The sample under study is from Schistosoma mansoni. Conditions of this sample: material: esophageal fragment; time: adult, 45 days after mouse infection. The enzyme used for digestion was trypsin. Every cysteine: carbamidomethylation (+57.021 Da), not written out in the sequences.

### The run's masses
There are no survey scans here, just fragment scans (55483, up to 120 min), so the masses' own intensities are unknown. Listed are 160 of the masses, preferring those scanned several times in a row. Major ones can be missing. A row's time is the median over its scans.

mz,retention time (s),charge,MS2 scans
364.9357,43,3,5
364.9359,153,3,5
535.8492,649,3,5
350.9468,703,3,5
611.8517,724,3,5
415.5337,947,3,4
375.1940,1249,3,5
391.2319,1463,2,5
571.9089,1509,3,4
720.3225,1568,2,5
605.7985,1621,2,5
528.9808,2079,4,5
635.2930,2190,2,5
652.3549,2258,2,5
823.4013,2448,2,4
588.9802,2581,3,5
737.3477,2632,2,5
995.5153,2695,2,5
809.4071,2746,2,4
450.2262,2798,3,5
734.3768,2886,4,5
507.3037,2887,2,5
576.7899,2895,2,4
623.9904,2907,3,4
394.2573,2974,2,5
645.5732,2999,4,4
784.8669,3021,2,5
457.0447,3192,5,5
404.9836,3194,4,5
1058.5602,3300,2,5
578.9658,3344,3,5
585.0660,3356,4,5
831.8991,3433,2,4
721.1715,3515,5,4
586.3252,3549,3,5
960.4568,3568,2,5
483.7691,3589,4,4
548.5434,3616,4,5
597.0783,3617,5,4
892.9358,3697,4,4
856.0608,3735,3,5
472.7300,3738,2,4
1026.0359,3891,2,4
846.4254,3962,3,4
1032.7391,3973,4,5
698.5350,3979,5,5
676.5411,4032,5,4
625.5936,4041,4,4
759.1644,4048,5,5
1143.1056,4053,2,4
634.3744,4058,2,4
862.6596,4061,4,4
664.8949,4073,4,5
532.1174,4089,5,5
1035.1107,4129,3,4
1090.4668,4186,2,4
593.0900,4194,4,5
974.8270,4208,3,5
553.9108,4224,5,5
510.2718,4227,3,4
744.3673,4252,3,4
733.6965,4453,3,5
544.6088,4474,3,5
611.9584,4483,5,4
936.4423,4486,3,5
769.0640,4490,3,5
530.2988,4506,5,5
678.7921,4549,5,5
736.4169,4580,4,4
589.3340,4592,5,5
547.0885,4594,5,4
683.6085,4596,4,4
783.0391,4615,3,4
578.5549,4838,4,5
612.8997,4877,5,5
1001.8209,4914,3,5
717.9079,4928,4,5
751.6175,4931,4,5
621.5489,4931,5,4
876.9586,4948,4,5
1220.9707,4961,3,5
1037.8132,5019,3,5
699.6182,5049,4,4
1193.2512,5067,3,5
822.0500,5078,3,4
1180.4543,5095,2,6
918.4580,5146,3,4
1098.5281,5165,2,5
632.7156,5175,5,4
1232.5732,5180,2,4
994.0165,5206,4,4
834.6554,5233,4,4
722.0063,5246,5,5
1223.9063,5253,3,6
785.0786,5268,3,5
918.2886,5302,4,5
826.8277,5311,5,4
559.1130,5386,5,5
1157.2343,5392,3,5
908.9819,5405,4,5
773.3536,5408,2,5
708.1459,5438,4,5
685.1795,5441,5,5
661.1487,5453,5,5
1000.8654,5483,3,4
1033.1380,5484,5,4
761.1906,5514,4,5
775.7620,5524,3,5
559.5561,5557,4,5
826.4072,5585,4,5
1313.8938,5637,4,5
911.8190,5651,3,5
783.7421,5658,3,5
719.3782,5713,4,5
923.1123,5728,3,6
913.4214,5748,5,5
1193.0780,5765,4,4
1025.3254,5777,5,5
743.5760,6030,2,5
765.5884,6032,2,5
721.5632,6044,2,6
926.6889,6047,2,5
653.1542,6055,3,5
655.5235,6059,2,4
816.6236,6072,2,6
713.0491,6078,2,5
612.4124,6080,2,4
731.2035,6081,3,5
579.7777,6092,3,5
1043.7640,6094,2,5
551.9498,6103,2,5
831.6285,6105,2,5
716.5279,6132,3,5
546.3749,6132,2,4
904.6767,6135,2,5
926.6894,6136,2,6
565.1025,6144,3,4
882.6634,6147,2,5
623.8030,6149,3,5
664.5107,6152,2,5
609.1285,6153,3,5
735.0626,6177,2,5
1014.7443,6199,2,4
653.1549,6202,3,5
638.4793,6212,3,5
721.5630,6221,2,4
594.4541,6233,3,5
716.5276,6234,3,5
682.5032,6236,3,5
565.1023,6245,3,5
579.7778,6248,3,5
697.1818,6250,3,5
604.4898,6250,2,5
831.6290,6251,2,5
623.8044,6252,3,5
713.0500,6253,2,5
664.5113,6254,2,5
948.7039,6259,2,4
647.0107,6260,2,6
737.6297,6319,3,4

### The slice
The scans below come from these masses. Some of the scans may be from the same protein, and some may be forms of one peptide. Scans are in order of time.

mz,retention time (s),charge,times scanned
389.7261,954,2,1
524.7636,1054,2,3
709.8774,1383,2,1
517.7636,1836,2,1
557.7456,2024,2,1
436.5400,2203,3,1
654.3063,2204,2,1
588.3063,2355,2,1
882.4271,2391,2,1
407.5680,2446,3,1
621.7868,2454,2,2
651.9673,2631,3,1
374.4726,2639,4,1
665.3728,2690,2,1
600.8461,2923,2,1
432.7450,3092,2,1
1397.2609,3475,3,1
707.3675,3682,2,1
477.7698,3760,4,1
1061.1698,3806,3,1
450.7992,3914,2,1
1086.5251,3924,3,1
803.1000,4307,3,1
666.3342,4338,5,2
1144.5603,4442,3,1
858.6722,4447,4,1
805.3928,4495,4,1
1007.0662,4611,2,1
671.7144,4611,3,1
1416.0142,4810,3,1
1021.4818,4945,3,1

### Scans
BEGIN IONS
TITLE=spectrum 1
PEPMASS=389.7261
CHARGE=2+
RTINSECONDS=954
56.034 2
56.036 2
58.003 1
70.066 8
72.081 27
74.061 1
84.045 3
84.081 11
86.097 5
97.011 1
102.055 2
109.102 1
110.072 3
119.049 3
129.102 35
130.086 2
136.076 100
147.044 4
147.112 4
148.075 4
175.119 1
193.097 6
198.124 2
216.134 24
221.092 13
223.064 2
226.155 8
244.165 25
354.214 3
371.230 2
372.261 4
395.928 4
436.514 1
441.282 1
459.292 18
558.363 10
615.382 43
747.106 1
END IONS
Plausible peptides:
* YGVSKPK [99%]
Ion assignments:
* 70.07 = imm P
* 72.08 = imm V
* 84.08 = imm K-NH3
* 129.10 = y1-H2O
* 130.09 = y1-NH3
* 136.08 = imm Y
* 147.11 = y1
* 193.10 = a2
* 198.12 = internal SK-H2O
* 216.13 = internal SK
* 221.09 = b2
* 226.16 = y2-H2O
* 244.17 = y2
* 372.26 = y3
* 441.28 = y4-H2O
* 459.29 = y4
* 558.36 = y5
* 615.38 = y6

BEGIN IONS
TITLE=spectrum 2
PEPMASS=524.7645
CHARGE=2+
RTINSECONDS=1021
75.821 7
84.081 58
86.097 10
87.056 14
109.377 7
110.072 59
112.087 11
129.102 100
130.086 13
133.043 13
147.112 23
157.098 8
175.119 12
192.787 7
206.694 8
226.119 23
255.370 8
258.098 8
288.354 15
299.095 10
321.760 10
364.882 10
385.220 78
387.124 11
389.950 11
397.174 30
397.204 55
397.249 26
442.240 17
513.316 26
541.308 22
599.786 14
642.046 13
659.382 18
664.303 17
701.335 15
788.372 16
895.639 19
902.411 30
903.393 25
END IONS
Plausible peptides:
* RLN[Deamidated]GVCSNK [99%]
Ion assignments:
* 84.08 = imm K-NH3
* 86.10 = imm L/I
* 87.06 = imm N
* 112.09 = imm R-NH3
* 129.10 = y1-H2O
* 130.09 = y1-NH3
* 133.04 = imm C(cam)
* 147.11 = y1
* 385.22 = b3
* 442.24 = b4
* 513.32 = a5
* 541.31 = b5
* 664.30 = y6
* 701.34 = b6
* 788.37 = b7
* 902.41 = b8

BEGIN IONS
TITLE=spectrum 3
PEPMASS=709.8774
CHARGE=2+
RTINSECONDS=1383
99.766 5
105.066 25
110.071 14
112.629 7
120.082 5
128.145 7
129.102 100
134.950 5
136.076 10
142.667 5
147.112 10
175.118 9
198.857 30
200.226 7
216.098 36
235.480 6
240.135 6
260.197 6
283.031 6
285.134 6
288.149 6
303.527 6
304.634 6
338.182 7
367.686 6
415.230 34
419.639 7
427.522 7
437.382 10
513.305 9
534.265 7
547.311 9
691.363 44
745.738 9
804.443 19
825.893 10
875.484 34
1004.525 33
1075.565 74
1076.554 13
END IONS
Plausible peptides:
* SQKAEAIGSEGTIK [99%]
Ion assignments:
* 129.10 = y1-H2O
* 147.11 = y1
* 216.10 = b2
* 260.20 = y2
* 415.23 = b4
* 547.31 = y5
* 691.36 = y7
* 804.44 = y8
* 875.48 = y9
* 1004.53 = y10
* 1075.57 = y11

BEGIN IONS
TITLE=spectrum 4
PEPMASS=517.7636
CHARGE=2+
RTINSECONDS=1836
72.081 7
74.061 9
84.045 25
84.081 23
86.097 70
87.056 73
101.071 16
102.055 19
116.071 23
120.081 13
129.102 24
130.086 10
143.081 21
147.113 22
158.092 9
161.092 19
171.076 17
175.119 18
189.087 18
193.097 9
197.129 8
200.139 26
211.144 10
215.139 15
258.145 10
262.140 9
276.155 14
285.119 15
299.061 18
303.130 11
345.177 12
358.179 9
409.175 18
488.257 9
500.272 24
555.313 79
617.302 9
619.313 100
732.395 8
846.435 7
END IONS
Plausible peptides:
* STNLPLM[Oxidation]DK [99%]
Ion assignments:
* 74.06 = imm T
* 84.08 = imm K-NH3
* 86.10 = imm L/I
* 87.06 = imm N
* 129.10 = y1-H2O
* 130.09 = y1-NH3
* 147.11 = y1
* 161.09 = a2
* 171.08 = b2-H2O
* 189.09 = b2
* 262.14 = y2
* 285.12 = b3-H2O
* 303.13 = b3
* 345.18 = y3-CH4SO
* 358.18 = internal PLM[Oxidation]
* 409.18 = y3
* 555.31 = y5-CH4SO
* 619.31 = y5
* 732.40 = y6
* 846.44 = y7

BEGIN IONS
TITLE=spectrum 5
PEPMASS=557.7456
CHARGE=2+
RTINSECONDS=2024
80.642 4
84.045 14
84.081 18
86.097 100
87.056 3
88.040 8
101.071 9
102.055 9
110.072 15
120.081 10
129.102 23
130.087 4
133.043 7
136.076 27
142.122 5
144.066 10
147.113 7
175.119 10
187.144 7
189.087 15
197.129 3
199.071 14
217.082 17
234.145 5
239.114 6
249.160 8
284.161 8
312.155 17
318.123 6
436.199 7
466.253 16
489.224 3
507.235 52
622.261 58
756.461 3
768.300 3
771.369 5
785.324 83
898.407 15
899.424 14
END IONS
Plausible peptides:
* DTLYDATCR [99%]
Ion assignments:
* 86.10 = imm L/I
* 88.04 = a1
* 133.04 = imm C(cam)
* 136.08 = imm Y
* 175.12 = y1
* 189.09 = a2
* 199.07 = b2-H2O
* 217.08 = b2
* 312.16 = b3-H2O
* 318.12 = y2-NH3
* 436.20 = y3
* 489.22 = y4-H2O
* 507.24 = y4
* 622.26 = y5
* 768.30 = y6-NH3
* 785.32 = y6
* 898.41 = y7

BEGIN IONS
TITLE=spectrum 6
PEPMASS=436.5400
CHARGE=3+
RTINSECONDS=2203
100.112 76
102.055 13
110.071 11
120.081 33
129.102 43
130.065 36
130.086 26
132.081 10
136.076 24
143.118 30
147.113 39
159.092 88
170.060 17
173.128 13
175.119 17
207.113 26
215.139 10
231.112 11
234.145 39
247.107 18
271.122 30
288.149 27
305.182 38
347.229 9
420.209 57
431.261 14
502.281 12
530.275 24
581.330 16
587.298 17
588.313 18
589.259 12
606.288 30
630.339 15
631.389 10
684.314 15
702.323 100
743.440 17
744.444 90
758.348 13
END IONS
Plausible peptides:
* MRLEGDWDASK [99%]
Ion assignments:
* 102.06 = imm E
* 129.10 = y1-H2O
* 130.09 = y1-NH3
* 147.11 = y1
* 159.09 = imm W
* 234.15 = y2
* 271.12 = b2-NH3
* 288.15 = b2
* 305.18 = y3
* 420.21 = y4
* 502.28 = a4
* 530.28 = b4
* 587.30 = b5
* 589.26 = y5-NH3
* 606.29 = y5
* 684.31 = b6-H2O
* 702.32 = b6

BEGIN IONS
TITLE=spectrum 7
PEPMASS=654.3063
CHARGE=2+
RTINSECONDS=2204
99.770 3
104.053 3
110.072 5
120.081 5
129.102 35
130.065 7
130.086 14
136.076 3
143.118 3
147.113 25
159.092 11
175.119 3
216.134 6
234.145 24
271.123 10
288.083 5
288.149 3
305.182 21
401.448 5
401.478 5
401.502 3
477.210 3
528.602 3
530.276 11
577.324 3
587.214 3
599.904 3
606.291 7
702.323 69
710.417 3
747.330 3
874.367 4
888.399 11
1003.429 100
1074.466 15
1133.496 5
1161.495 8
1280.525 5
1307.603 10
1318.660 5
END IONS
The same neutral mass as scan 6, at another charge and at about the same time. The peaks in common include that scan's b2, b4, b6, y1, y2, y3 and y5.
Plausible peptides:
* MRLEGDWDASK [99%]
Ion assignments:
* 104.05 = imm M
* 129.10 = y1-H2O
* 130.09 = y1-NH3
* 147.11 = y1
* 159.09 = imm W
* 216.13 = y2-H2O
* 234.15 = y2
* 271.12 = b2-NH3
* 288.15 = b2
* 305.18 = y3
* 530.28 = b4
* 606.29 = y5
* 702.32 = b6
* 888.40 = b7
* 1003.43 = b8
* 1074.47 = b9
* 1161.50 = b10
* 1307.60 = prec

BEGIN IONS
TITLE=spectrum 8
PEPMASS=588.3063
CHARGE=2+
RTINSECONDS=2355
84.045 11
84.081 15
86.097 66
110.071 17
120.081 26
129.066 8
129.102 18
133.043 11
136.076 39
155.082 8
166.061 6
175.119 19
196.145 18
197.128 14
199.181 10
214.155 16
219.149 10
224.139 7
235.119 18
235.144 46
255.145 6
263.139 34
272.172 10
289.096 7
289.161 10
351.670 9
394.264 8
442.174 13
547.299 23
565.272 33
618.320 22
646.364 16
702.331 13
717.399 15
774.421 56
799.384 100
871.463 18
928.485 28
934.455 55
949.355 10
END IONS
Plausible peptides:
* QICGAVFQPR [99%]
Ion assignments:
* 84.05 = imm Q-NH3
* 86.10 = imm L/I
* 120.08 = imm F
* 133.04 = imm C(cam)
* 175.12 = y1
* 214.16 = a2
* 224.14 = b2-H2O
* 255.15 = y2-NH3
* 272.17 = y2
* 289.10 = internal CGA
* 442.17 = b4-NH3
* 547.30 = y4
* 646.36 = y5
* 717.40 = y6
* 774.42 = y7
* 934.46 = y8

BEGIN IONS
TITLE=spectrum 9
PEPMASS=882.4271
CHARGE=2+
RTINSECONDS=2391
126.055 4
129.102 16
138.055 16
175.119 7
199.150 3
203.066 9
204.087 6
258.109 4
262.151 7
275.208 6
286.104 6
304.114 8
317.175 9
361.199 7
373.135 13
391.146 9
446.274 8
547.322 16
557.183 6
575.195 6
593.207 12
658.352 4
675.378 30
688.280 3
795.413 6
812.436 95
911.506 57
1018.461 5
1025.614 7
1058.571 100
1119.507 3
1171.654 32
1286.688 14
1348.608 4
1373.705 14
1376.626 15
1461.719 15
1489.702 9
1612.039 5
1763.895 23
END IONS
Plausible peptides:
* SDTSSDIFVHQTAISR [90%]
Ion assignments:
* 175.12 = y1
* 203.07 = b2
* 262.15 = y2
* 286.10 = b3-H2O
* 304.11 = b3
* 373.14 = b4-H2O
* 391.15 = b4
* 446.27 = y4
* 547.32 = y5
* 575.20 = b6-H2O
* 593.21 = b6
* 658.35 = y6-NH3
* 675.38 = y6
* 688.28 = b7-H2O
* 795.41 = y7-NH3
* 812.44 = y7
* 911.51 = y8
* 1058.57 = y9
* 1171.65 = y10
* 1286.69 = y11
* 1373.71 = y12

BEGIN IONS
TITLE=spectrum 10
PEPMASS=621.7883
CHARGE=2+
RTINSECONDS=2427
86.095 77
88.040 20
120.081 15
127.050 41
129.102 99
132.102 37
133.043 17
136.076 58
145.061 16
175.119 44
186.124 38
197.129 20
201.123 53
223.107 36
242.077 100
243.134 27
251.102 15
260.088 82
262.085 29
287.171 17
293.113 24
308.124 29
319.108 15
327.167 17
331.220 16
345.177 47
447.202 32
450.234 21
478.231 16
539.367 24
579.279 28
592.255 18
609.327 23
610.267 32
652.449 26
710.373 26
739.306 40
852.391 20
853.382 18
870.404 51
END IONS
Plausible peptides:
* GSDICTGKYEI [99%]
Ion assignments:
* 86.10 = imm L/I
* 88.04 = imm D
* 127.05 = b2-H2O
* 132.10 = y1
* 133.04 = imm C(cam)
* 136.08 = imm Y
* 145.06 = b2
* 186.12 = internal GK
* 242.08 = b3-H2O
* 243.13 = y2-H2O
* 260.09 = b3
* 262.09 = internal CT
* 287.17 = internal TGK
* 293.11 = internal YE
* 319.11 = internal CTG
* 447.20 = internal CTGK
* 450.23 = internal TGKY
* 478.23 = internal GKYE
* 609.33 = y5
* 710.37 = y6
* 852.39 = y7-H2O
* 853.38 = y7-NH3
* 870.40 = y7

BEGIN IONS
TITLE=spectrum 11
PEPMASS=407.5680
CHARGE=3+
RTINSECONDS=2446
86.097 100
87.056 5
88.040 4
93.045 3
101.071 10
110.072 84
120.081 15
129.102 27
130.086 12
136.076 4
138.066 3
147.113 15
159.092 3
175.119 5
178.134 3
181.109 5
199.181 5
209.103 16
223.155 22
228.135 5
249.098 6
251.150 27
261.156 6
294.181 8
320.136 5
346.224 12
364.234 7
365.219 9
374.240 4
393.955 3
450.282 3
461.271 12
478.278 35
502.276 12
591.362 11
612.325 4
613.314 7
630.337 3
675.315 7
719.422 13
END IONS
Plausible peptides:
* HLLNIQHAFK [99%]
Ion assignments:
* 86.10 = imm L/I
* 87.06 = imm N
* 101.07 = imm Q
* 110.07 = imm H
* 120.08 = imm F
* 129.10 = y1-H2O
* 130.09 = y1-NH3
* 147.11 = y1
* 181.11 = internal HA-CO
* 209.10 = internal HA
* 223.16 = a2
* 228.14 = internal LN
* 251.15 = b2
* 294.18 = y2
* 346.22 = b3-H2O
* 364.23 = b3
* 365.22 = y3
* 450.28 = a4
* 478.28 = b4
* 502.28 = y4
* 591.36 = b5
* 613.31 = y5-NH3
* 630.34 = y5
* 719.42 = b6

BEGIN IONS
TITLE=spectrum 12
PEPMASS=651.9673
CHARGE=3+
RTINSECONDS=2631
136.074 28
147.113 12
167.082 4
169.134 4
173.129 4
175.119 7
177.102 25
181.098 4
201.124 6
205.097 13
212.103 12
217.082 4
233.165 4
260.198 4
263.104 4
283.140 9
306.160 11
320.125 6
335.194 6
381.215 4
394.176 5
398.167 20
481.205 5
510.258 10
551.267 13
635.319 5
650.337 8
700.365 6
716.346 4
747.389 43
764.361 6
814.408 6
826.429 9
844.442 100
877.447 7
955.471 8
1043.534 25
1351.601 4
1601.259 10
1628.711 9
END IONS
Plausible peptides:
* GFDPGQDTYQPPVTDTSK picked at isotope +1 [90%]
Ion assignments:
* 136.07 = imm Y
* 147.11 = y1
* 173.13 = internal VT-CO
* 177.10 = a2
* 201.12 = internal VT
* 205.10 = b2
* 217.08 = internal DT
* 263.10 = internal FD
* 283.14 = internal PGQ
* 320.13 = b3
* 335.19 = y3
* 398.17 = internal DPGQ
* 510.26 = internal PPVTD
* 551.27 = y5
* 650.34 = y6
* 747.39 = y7
* 826.43 = y8-H2O
* 844.44 = y8
* 955.47 = y9-NH3

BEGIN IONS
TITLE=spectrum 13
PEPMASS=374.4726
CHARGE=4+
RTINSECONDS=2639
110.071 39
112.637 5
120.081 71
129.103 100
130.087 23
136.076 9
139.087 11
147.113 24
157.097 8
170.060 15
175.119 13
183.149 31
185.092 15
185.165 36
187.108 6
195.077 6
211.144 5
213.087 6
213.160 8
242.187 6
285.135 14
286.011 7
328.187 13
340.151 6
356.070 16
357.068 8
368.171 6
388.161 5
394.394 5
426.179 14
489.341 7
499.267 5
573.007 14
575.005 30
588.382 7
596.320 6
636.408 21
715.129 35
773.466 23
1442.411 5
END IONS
Plausible peptides:
* LVDPSPIHFTLKK [99%]
Ion assignments:
* 110.07 = imm H
* 120.08 = imm F
* 129.10 = y1-H2O
* 130.09 = y1-NH3
* 147.11 = y1
* 185.17 = a2
* 213.16 = b2
* 328.19 = b3
* 489.34 = y4
* 499.27 = internal IHFT
* 596.32 = internal PIHFT
* 636.41 = y5
* 773.47 = y6

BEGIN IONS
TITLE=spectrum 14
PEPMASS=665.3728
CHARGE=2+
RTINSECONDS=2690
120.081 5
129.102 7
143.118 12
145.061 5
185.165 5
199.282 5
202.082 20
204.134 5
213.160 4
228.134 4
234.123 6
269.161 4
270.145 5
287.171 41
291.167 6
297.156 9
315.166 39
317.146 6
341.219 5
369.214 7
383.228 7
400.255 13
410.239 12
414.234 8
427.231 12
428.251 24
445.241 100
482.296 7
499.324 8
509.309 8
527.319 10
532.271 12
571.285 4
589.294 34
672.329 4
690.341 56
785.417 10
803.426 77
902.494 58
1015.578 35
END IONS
Plausible peptides:
* SGGILVITGSPGSGK [99%]
Ion assignments:
* 129.10 = y1-H2O
* 145.06 = b2
* 185.17 = internal LV-CO
* 202.08 = b3
* 204.13 = y2
* 213.16 = internal LV
* 228.13 = internal GGI
* 287.17 = a4
* 291.17 = y3
* 297.16 = b4-H2O
* 315.17 = b4
* 341.22 = internal GGIL
* 400.26 = a5
* 410.24 = b5-H2O
* 427.23 = y5-H2O
* 428.25 = b5
* 445.24 = y5
* 499.32 = a6
* 509.31 = b6-H2O
* 527.32 = b6
* 532.27 = y6
* 571.29 = y7-H2O
* 589.29 = y7
* 672.33 = y8-H2O
* 690.34 = y8
* 785.42 = y9-H2O
* 803.43 = y9
* 902.49 = y10
* 1015.58 = y11

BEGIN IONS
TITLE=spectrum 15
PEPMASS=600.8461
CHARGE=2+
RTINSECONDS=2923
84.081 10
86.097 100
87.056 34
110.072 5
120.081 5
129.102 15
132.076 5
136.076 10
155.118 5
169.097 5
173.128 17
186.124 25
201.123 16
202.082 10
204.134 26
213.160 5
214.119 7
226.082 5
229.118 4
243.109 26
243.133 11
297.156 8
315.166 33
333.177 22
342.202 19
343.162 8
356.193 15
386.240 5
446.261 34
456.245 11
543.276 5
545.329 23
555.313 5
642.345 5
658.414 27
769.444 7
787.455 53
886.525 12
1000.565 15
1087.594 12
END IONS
Plausible peptides:
* LSNVELVIEGK [99%]
Ion assignments:
* 84.08 = imm K-NH3
* 86.10 = imm L/I
* 87.06 = imm N
* 129.10 = y1-H2O
* 173.13 = a2
* 186.12 = y2-H2O
* 201.12 = b2
* 202.08 = internal SN
* 204.13 = y2
* 213.16 = internal LV
* 214.12 = internal NV
* 229.12 = internal VE
* 243.13 = internal EL
* 297.16 = b3-H2O
* 315.17 = b3
* 333.18 = y3
* 342.20 = internal VEL
* 343.16 = internal NVE
* 446.26 = y4
* 456.25 = internal NVEL
* 543.28 = b5
* 545.33 = y5
* 658.41 = y6
* 769.44 = y7-H2O
* 787.46 = y7
* 886.53 = y8
* 1000.57 = y9
* 1087.59 = y10

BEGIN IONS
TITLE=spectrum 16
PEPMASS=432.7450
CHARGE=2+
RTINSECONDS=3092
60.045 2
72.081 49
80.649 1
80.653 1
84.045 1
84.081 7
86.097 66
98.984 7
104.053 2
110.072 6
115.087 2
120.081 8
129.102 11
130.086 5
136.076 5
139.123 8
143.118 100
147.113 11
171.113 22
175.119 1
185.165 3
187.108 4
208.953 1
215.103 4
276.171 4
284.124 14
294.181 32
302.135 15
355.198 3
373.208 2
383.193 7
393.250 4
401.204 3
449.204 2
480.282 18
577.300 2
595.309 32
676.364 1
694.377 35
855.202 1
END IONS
Plausible peptides:
* GLVDSVFK [99%]
Ion assignments:
* 60.05 = imm S
* 72.08 = imm V
* 84.08 = imm K-NH3
* 86.10 = imm L/I
* 120.08 = imm F
* 129.10 = y1-H2O
* 130.09 = y1-NH3
* 143.12 = a2
* 147.11 = y1
* 171.11 = b2
* 187.11 = internal SV
* 215.10 = internal VD
* 276.17 = y2-H2O
* 284.12 = internal VDS-H2O
* 294.18 = y2
* 302.14 = internal VDS
* 393.25 = y3
* 401.20 = internal VDSV
* 449.20 = internal DSVF
* 480.28 = y4
* 577.30 = y5-H2O
* 595.31 = y5
* 676.36 = y6-H2O
* 694.38 = y6

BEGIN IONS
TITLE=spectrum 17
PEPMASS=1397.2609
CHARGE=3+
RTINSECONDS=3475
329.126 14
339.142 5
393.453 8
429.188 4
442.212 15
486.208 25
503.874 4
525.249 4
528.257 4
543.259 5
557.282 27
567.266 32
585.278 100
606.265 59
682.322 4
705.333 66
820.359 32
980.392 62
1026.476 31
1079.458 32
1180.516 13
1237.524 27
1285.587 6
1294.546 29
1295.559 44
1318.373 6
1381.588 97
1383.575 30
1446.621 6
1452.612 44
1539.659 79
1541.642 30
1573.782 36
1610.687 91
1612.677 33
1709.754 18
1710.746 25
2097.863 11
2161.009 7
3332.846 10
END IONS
Plausible peptides:
* GHSGFVPCALTSACTTNSDEDCIVASASGGTVCDVGCDVR [99%]
Ion assignments:
* 329.13 = internal PCA
* 339.14 = b4
* 429.19 = internal HSGF
* 442.21 = internal PCAL
* 486.21 = b5
* 543.26 = internal PCALT
* 557.28 = a6
* 567.27 = b6-H2O
* 585.28 = b6
* 606.27 = y5
* 682.32 = b7
* 705.33 = y6
* 820.36 = y7
* 980.39 = y8
* 1026.48 = b10
* 1079.46 = y9
* 1180.52 = y10
* 1237.52 = y11
* 1285.59 = b13
* 1294.55 = y12
* 1295.56 = y12 isotope
* 1381.59 = y13
* 1452.61 = y14
* 1539.66 = y15
* 1610.69 = y16
* 1709.75 = y17
* 1710.75 = y17 isotope

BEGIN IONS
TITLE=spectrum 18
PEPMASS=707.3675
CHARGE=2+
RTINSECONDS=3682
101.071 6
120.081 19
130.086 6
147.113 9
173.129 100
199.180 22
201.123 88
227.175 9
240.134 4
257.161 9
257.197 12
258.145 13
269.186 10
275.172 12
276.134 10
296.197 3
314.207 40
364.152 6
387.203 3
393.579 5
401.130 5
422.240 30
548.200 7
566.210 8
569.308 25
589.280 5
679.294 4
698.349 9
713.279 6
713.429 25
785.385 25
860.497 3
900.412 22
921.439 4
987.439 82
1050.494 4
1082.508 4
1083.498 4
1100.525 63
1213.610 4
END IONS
Plausible peptides:
* SLILSDSEFFQK [99%]
Ion assignments:
* 101.07 = imm Q
* 120.08 = imm F
* 130.09 = y1-NH3
* 147.11 = y1
* 173.13 = a2
* 199.18 = internal LI-CO
* 201.12 = b2
* 227.18 = internal LI
* 257.16 = y2-H2O
* 258.15 = y2-NH3
* 275.17 = y2
* 276.13 = internal FQ
* 296.20 = b3-H2O
* 314.21 = b3
* 364.15 = internal SEF
* 422.24 = y3
* 569.31 = y4
* 698.35 = y5
* 785.39 = y6
* 900.41 = y7
* 987.44 = y8
* 1082.51 = y9-H2O
* 1083.50 = y9-NH3
* 1100.53 = y9
* 1213.61 = y10

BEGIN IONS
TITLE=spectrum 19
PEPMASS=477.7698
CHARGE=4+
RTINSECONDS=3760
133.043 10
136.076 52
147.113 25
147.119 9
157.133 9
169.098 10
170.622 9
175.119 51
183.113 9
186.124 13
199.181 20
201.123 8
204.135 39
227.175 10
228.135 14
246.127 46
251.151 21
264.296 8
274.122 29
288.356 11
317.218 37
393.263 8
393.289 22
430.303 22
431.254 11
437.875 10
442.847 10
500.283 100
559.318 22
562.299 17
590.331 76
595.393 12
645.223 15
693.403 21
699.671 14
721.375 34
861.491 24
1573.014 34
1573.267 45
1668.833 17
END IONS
Plausible peptides:
* KLHISNPALNVMCILGK [99%]
Ion assignments:
* 133.04 = imm C(cam)
* 147.11 = y1
* 186.12 = y2-H2O
* 204.14 = y2
* 317.22 = y3
* 430.30 = y4
* 431.25 = b8 2+
* 590.33 = y5
* 693.40 = b6
* 721.38 = y6
* 861.49 = b8

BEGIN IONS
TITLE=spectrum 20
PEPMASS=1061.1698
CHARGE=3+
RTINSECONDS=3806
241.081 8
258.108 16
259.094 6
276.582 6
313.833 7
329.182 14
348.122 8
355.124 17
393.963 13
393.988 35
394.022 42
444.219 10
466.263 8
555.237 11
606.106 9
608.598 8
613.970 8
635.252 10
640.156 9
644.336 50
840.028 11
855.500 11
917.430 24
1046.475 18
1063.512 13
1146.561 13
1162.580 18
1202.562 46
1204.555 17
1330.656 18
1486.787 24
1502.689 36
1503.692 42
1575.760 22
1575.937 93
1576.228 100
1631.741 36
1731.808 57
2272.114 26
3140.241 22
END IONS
Plausible peptides:
* SLQENEEVEFFVVEGDKGVEASDVTGPDR [90%]
Ion assignments:
* 329.18 = b3
* 444.22 = y4
* 555.24 = b5-NH3
* 644.34 = y6
* 917.43 = y9
* 1046.48 = y10
* 1202.56 = y12
* 1330.66 = y13
* 1631.74 = y16

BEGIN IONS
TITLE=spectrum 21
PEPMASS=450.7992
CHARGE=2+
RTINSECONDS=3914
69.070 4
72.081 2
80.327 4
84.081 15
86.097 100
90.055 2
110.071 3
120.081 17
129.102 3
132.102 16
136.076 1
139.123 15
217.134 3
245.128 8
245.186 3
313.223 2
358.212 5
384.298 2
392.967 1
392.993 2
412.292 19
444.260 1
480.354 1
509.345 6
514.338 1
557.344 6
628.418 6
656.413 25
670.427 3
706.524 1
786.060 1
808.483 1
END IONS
Plausible peptides:
* KAIVPFIL [99%]
Ion assignments:
* 72.08 = imm V
* 84.08 = imm K-NH3
* 86.10 = imm L/I
* 120.08 = imm F
* 132.10 = y1
* 217.13 = internal PF-CO
* 245.13 = internal PF
* 245.19 = y2
* 313.22 = b3
* 358.21 = internal PFI
* 384.30 = a4
* 412.29 = b4
* 509.35 = b5
* 628.42 = a6
* 656.41 = b6

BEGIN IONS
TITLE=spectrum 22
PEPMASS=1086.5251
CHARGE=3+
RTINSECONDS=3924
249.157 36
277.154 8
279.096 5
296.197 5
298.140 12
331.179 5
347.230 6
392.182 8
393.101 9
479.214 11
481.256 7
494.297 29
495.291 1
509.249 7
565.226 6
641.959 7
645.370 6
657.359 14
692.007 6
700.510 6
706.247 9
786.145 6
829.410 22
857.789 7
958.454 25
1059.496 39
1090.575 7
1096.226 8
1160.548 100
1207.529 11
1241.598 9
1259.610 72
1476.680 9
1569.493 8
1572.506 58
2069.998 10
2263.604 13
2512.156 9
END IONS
Plausible peptides:
* LYDSPAELQHGSNASDLSIVTTEGDYFSLK [90%]
Ion assignments:
* 249.16 = a2
* 277.15 = b2
* 279.10 = internal YD
* 298.14 = internal PAE
* 347.23 = y3
* 392.18 = b3
* 479.21 = b4
* 494.30 = y4
* 657.36 = y5
* 829.41 = y7
* 958.45 = y8
* 1059.50 = y9
* 1160.55 = y10
* 1241.60 = y23 2+
* 1259.61 = y11

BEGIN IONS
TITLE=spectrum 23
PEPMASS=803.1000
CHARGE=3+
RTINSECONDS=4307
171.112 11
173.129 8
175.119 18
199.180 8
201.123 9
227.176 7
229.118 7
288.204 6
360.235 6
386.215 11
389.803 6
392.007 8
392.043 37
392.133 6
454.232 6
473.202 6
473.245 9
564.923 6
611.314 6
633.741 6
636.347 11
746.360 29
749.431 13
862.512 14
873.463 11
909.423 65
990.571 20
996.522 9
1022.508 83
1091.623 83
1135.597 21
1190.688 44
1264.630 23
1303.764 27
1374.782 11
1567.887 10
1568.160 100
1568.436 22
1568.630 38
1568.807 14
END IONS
Plausible peptides:
* SSSNLTVETNALVTQILFEGKR [90%]
Ion assignments:
* 175.12 = y1
* 360.24 = y3
* 636.35 = y5
* 749.43 = y6
* 862.51 = y7
* 990.57 = y8
* 1091.62 = y9
* 1190.69 = y10
* 1303.76 = y11
Likely also present: GLATEILYCLSPNR/2 at m/z 803.92, with b2 171.11, y3 386.22, y4 473.25, y6 746.36, y7 909.42, y8 1022.51, y9 1135.60, y10 1264.63

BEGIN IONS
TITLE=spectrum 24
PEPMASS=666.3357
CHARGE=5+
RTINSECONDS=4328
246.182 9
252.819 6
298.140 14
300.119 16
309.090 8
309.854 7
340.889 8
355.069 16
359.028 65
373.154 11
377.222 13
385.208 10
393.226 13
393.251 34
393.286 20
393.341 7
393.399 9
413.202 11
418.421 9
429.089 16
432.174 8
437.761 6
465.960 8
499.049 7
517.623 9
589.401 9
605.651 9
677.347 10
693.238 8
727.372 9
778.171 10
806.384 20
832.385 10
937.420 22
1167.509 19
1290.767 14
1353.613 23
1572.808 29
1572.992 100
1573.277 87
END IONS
Plausible peptides:
* ALPDSLLAEVNKFYKPGMSVTEMEYHMVK [90%]
Ion assignments:
* 246.18 = y2
* 377.22 = y3
* 677.35 = y5
* 806.38 = y6
* 937.42 = y7
* 1167.51 = y9
* 1353.61 = y11

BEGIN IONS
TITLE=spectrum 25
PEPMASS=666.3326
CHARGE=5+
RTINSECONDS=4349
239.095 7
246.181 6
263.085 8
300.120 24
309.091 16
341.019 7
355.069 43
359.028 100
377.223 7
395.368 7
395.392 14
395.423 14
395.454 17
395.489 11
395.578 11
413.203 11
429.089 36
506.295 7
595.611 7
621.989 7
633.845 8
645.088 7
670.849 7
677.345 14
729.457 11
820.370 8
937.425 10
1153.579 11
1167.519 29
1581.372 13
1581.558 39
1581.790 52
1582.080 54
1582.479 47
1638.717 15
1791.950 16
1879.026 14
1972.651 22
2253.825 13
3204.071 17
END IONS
Same precursor as scan 24 and at about the same time. Recurring here: scan 24's y2, y3, y5, y7 and y9.
Plausible peptides:
* ALPDSLLAEVNKFYKPGMSVTEMEYHMVK [60%]
Ion assignments:
* 246.18 = y2
* 377.22 = y3
* 677.35 = y5
* 937.43 = y7
* 1167.52 = y9
* 1638.72 = y14

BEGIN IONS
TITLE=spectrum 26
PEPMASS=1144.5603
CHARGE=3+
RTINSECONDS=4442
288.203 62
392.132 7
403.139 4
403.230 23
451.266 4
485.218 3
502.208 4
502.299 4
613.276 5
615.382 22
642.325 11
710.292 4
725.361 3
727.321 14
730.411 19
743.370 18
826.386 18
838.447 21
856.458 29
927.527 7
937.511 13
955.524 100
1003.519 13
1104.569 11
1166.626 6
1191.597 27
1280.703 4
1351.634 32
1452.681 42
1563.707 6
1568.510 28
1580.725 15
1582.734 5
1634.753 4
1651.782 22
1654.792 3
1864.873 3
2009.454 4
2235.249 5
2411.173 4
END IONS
Plausible peptides:
* DLIYHTLVPNLCQNVAQTCSTCIDLVDLR [99%]
Ion assignments:
* 288.20 = y2
* 403.14 = internal CQN
* 403.23 = y3
* 451.27 = internal HTLV
* 485.22 = internal PNLC
* 502.21 = internal CQNV
* 502.30 = y4
* 613.28 = internal PNLCQ
* 615.38 = y5
* 642.33 = b5
* 725.36 = b6-H2O
* 727.32 = internal PNLCQN
* 730.41 = y6
* 743.37 = b6
* 826.39 = y14 2+
* 838.45 = b7-H2O
* 856.46 = b7
* 927.53 = a8
* 937.51 = b8-H2O
* 955.52 = b8
* 1003.52 = y8
* 1104.57 = y9
* 1166.63 = b10
* 1191.60 = y10
* 1351.63 = y11
* 1452.68 = y12
* 1563.71 = y13-NH3
* 1580.73 = y13
* 1634.75 = y14-NH3
* 1651.78 = y14
* 1864.87 = y16
* 2411.17 = b21-H2O

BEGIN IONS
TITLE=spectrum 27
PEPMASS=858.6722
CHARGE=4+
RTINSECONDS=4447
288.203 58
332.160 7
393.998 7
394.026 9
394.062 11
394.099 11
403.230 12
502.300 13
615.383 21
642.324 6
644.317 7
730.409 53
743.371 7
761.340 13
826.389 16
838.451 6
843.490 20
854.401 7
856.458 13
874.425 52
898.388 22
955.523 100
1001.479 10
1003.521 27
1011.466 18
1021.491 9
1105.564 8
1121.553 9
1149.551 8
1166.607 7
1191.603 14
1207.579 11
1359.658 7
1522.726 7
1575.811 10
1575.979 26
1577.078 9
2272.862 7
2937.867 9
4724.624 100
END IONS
Same neutral mass as scan 26, at another charge and at about the same time. The peaks in common include scan 26's y2, y3, y4, y5, y6, y8, y10 and y14 2+.
Plausible peptides:
* DLIYHTLVPNLCQNVAQTCSTCIDLVDLR [99%]
Ion assignments:
* 288.20 = y2
* 403.23 = y3
* 502.30 = y4
* 615.38 = y5
* 642.32 = b5
* 730.41 = y6
* 743.37 = b6
* 826.39 = y14 2+
* 838.45 = b7-H2O
* 843.49 = y7
* 856.46 = b7
* 955.52 = b8
* 1003.52 = y8
* 1166.61 = b10
* 1191.60 = y10

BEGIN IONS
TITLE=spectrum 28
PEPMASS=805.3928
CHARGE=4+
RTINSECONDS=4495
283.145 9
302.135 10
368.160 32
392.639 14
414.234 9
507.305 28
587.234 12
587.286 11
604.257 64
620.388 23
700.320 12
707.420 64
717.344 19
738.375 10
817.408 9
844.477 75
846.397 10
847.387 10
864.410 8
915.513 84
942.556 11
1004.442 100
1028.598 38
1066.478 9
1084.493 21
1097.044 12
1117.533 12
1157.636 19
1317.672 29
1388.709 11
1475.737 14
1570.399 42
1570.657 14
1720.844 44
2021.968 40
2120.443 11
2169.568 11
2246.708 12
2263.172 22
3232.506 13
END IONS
Plausible peptides:
* TSDSNVIFYGLSDVSSASACEIAHSLGFKR [99%]
Ion assignments:
* 302.14 = internal SDV
* 368.16 = internal FYG
* 414.23 = y7-NH3 2+
* 507.31 = y4
* 587.23 = b6-NH3
* 604.26 = b6
* 620.39 = y5
* 700.32 = b7-NH3
* 707.42 = y6
* 717.34 = b7
* 738.38 = y13 2+
* 817.41 = y15 2+
* 844.48 = y7
* 846.40 = b8-H2O
* 847.39 = b8-NH3
* 864.41 = b8
* 915.51 = y8
* 1028.60 = y9
* 1066.48 = b10-H2O
* 1084.49 = b10
* 1157.64 = y10
* 1317.67 = y11
* 1388.71 = y12
* 1475.74 = y13
* 1720.84 = y16
* 2021.97 = y19

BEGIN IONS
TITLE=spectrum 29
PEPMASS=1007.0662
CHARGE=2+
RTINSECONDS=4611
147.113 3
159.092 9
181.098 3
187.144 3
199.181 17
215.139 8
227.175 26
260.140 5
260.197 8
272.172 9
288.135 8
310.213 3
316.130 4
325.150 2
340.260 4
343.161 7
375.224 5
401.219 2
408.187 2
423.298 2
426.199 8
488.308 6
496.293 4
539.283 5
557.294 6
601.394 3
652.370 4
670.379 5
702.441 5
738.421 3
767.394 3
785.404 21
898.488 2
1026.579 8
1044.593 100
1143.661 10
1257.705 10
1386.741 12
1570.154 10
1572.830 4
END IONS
Plausible peptides:
* LLLTWENVPSGTTILDLK [99%]
Ion assignments:
* 147.11 = y1
* 159.09 = imm W
* 187.14 = internal LT-CO
* 199.18 = a2
* 215.14 = internal LT
* 227.18 = b2
* 260.14 = internal TW-CO
* 260.20 = y2
* 288.14 = internal TW
* 316.13 = internal WE
* 325.15 = internal ENV-H2O
* 340.26 = b3
* 343.16 = internal ENV
* 375.22 = y3
* 401.22 = internal LTW
* 423.30 = b4-H2O
* 488.31 = y4
* 557.29 = internal PSGTTI
* 601.39 = y5
* 702.44 = y6
* 738.42 = b6-H2O
* 1026.58 = y10-H2O
* 1044.59 = y10
* 1143.66 = y11
* 1257.71 = y12
* 1386.74 = y13
* 1572.83 = y14

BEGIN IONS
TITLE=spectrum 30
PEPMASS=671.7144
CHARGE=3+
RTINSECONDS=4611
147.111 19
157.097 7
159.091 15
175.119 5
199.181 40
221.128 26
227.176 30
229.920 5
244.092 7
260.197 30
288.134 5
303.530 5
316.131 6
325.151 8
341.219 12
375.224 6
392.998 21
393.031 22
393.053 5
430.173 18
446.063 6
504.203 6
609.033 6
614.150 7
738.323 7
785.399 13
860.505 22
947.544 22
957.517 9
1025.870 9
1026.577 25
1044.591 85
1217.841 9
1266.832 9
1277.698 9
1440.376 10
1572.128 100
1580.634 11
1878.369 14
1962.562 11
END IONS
Same neutral mass as scan 29, at another charge and at about the same time. Recurring here: scan 29's b2, y1, y2, y3 and y10.
Plausible peptides:
* LLLTWENVPSGTTILDLK [90%]
Ion assignments:
* 147.11 = y1
* 159.09 = imm W
* 199.18 = a2
* 227.18 = b2
* 244.09 = internal EN
* 260.20 = y2
* 288.13 = internal TW
* 316.13 = internal WE
* 375.22 = y3
* 430.17 = internal WEN
* 860.51 = y8
* 947.54 = y9
* 1026.58 = y10-H2O
* 1044.59 = y10

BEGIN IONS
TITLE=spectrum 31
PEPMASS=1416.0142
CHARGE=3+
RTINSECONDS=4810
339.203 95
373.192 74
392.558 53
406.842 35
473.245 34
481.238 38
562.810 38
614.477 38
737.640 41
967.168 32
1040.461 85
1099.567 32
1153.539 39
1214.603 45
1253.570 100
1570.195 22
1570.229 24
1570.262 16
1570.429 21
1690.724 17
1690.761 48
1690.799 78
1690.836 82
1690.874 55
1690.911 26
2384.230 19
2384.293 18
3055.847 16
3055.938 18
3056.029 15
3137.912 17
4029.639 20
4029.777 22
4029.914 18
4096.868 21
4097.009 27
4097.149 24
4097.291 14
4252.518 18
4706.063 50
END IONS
Plausible peptides:
* CLVEQIDKIDETYQLNSMFDLPLQVNVSSEQQGYNK [60%]
Ion assignments:
* 339.20 = internal PLQ
* 373.19 = b3
* 481.24 = y4
* 1040.46 = y9
* 1099.57 = b9
* 1214.60 = b10
* 1253.57 = y11
* 1690.84 = y15

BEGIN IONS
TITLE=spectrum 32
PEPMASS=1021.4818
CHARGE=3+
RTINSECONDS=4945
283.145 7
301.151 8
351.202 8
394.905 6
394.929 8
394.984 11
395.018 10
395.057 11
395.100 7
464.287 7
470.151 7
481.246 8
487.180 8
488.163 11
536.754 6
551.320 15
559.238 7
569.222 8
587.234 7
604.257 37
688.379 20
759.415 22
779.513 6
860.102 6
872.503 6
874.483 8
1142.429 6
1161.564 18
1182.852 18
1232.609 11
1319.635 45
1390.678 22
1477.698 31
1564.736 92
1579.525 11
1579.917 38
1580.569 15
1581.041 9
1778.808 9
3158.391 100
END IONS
Compared with scan 28, the neutral mass is about 156.12 Da lighter. The peaks in common include that scan's b6. Moved by the same mass: that scan's y11 to 1161.56 (y10 here), y12 to 1232.61 (y11 here), y13 to 1319.64 (y12 here), y16 to 1564.74 (y15 here).
Plausible peptides:
* TSDSNVIFYGLSDVSSASACEIAHSLGFK [99%]
Ion assignments:
* 301.15 = internal SNV
* 351.20 = y3
* 464.29 = y4
* 481.25 = internal IFYG
* 487.18 = b5-H2O
* 488.16 = b5-NH3
* 551.32 = y5
* 587.23 = b6-NH3
* 604.26 = b6
* 688.38 = y6
* 759.42 = y7
* 872.50 = y8
* 1161.56 = y10
* 1232.61 = y11
* 1319.64 = y12
* 1390.68 = y13
* 1477.70 = y14
* 1564.74 = y15

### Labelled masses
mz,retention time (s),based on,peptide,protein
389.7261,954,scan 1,YGVSKPK,Rhodanese domain-containing protein (G4V9X4)
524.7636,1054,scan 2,RLN[Deamidated]GVCSNK,TROVE domain-containing protein (A0A5K4F375)
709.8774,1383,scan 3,SQKAEAIGSEGTIK,Rhodanese domain-containing protein (G4V9X4)
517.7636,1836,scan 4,STNLPLM[Oxidation]DK,TROVE domain-containing protein (A0A5K4F375)
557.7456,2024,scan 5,DTLYDATCR,a variant or close relative of TROVE domain-containing protein (A0A5K4F375)
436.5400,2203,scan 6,MRLEGDWDASK,TROVE domain-containing protein (A0A5K4F375)
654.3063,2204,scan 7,MRLEGDWDASK,TROVE domain-containing protein (A0A5K4F375)
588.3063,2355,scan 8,QICGAVFQPR,Putative eukaryotic translation initiation factor 4e (G4VCF5)
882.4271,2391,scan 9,SDTSSDIFVHQTAISR,"Cold shock domain protein A, putative (G4LXC4)"
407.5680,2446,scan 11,HLLNIQHAFK,TROVE domain-containing protein (A0A5K4F375)
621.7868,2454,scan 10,GSDICTGKYEI,Putative eukaryotic translation initiation factor 4e (G4VCF5)
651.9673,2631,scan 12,GFDPGQDTYQPPVTDTSK picked at isotope +1,"Aconitate hydratase, mitochondrial (A0A3Q0KGR3)"
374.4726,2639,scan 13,LVDPSPIHFTLKK,TROVE domain-containing protein (A0A5K4F375)
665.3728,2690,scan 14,SGGILVITGSPGSGK,TROVE domain-containing protein (A0A5K4F375)
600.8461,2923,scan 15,LSNVELVIEGK,TROVE domain-containing protein (A0A5K4F375)
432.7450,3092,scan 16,GLVDSVFK,TROVE domain-containing protein (A0A5K4F375)
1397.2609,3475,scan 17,GHSGFVPCALTSACTTNSDEDCIVASASGGTVCDVGCDVR,a variant or close relative of TROVE domain-containing protein (A0A5K4F375)
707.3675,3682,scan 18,SLILSDSEFFQK,Rhodanese domain-containing protein (G4V9X4)
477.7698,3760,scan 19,KLHISNPALNVMCILGK,TROVE domain-containing protein (A0A5K4F375)
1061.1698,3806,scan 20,SLQENEEVEFFVVEGDKGVEASDVTGPDR,"Cold shock domain protein A, putative (G4LXC4)"
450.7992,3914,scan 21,KAIVPFIL,very-long-chain enoyl-CoA reductase (G4LY75)
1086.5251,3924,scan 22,LYDSPAELQHGSNASDLSIVTTEGDYFSLK,TROVE domain-containing protein (A0A5K4F375)
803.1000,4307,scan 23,SSSNLTVETNALVTQILFEGKR,Choline dehydrogenase (A0A5K4F0H9)
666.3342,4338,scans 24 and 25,ALPDSLLAEVNKFYKPGMSVTEMEYHMVK,TROVE domain-containing protein (A0A5K4F375)
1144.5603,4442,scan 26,DLIYHTLVPNLCQNVAQTCSTCIDLVDLR,TROVE domain-containing protein (A0A5K4F375)
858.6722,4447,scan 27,DLIYHTLVPNLCQNVAQTCSTCIDLVDLR,TROVE domain-containing protein (A0A5K4F375)
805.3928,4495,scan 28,TSDSNVIFYGLSDVSSASACEIAHSLGFKR,Rhodanese domain-containing protein (G4V9X4)
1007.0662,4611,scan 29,LLLTWENVPSGTTILDLK,very-long-chain enoyl-CoA reductase (G4LY75)
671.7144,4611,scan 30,LLLTWENVPSGTTILDLK,very-long-chain enoyl-CoA reductase (G4LY75)
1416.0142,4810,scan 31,CLVEQIDKIDETYQLNSMFDLPLQVNVSSEQQGYNK (uncertain),"TROVE domain-containing protein (A0A5K4F375), if the peptide is right"
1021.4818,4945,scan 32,TSDSNVIFYGLSDVSSASACEIAHSLGFK,Rhodanese domain-containing protein (G4V9X4)

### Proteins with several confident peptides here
- Scans 1, 3, 18, 28 and 32: 5 peptides of Rhodanese domain-containing protein (G4V9X4). These scans cover residues 47-60 and 117-165 of its 182 residues.
- Scans 2, 4, 5, 6, 7, 11, 13, 14, 15, 16, 17, 19, 22, 24, 26 and 27: 14 peptides of TROVE domain-containing protein (A0A5K4F375) or of its close relatives. Scans 25 and 31 may belong here too.
- Scans 8 and 10: 2 peptides of Putative eukaryotic translation initiation factor 4e (G4VCF5). These scans cover residues 134-143 and 193-203 of its 203 residues.
- Scans 9 and 20: 2 peptides of Cold shock domain protein A, putative (G4LXC4). These scans cover residues 37-52 and 61-89 of its 175 residues.
- Scans 21, 29 and 30: 2 peptides of very-long-chain enoyl-CoA reductase (G4LY75). These scans cover residues 13-30 and 303-310 of its 310 residues.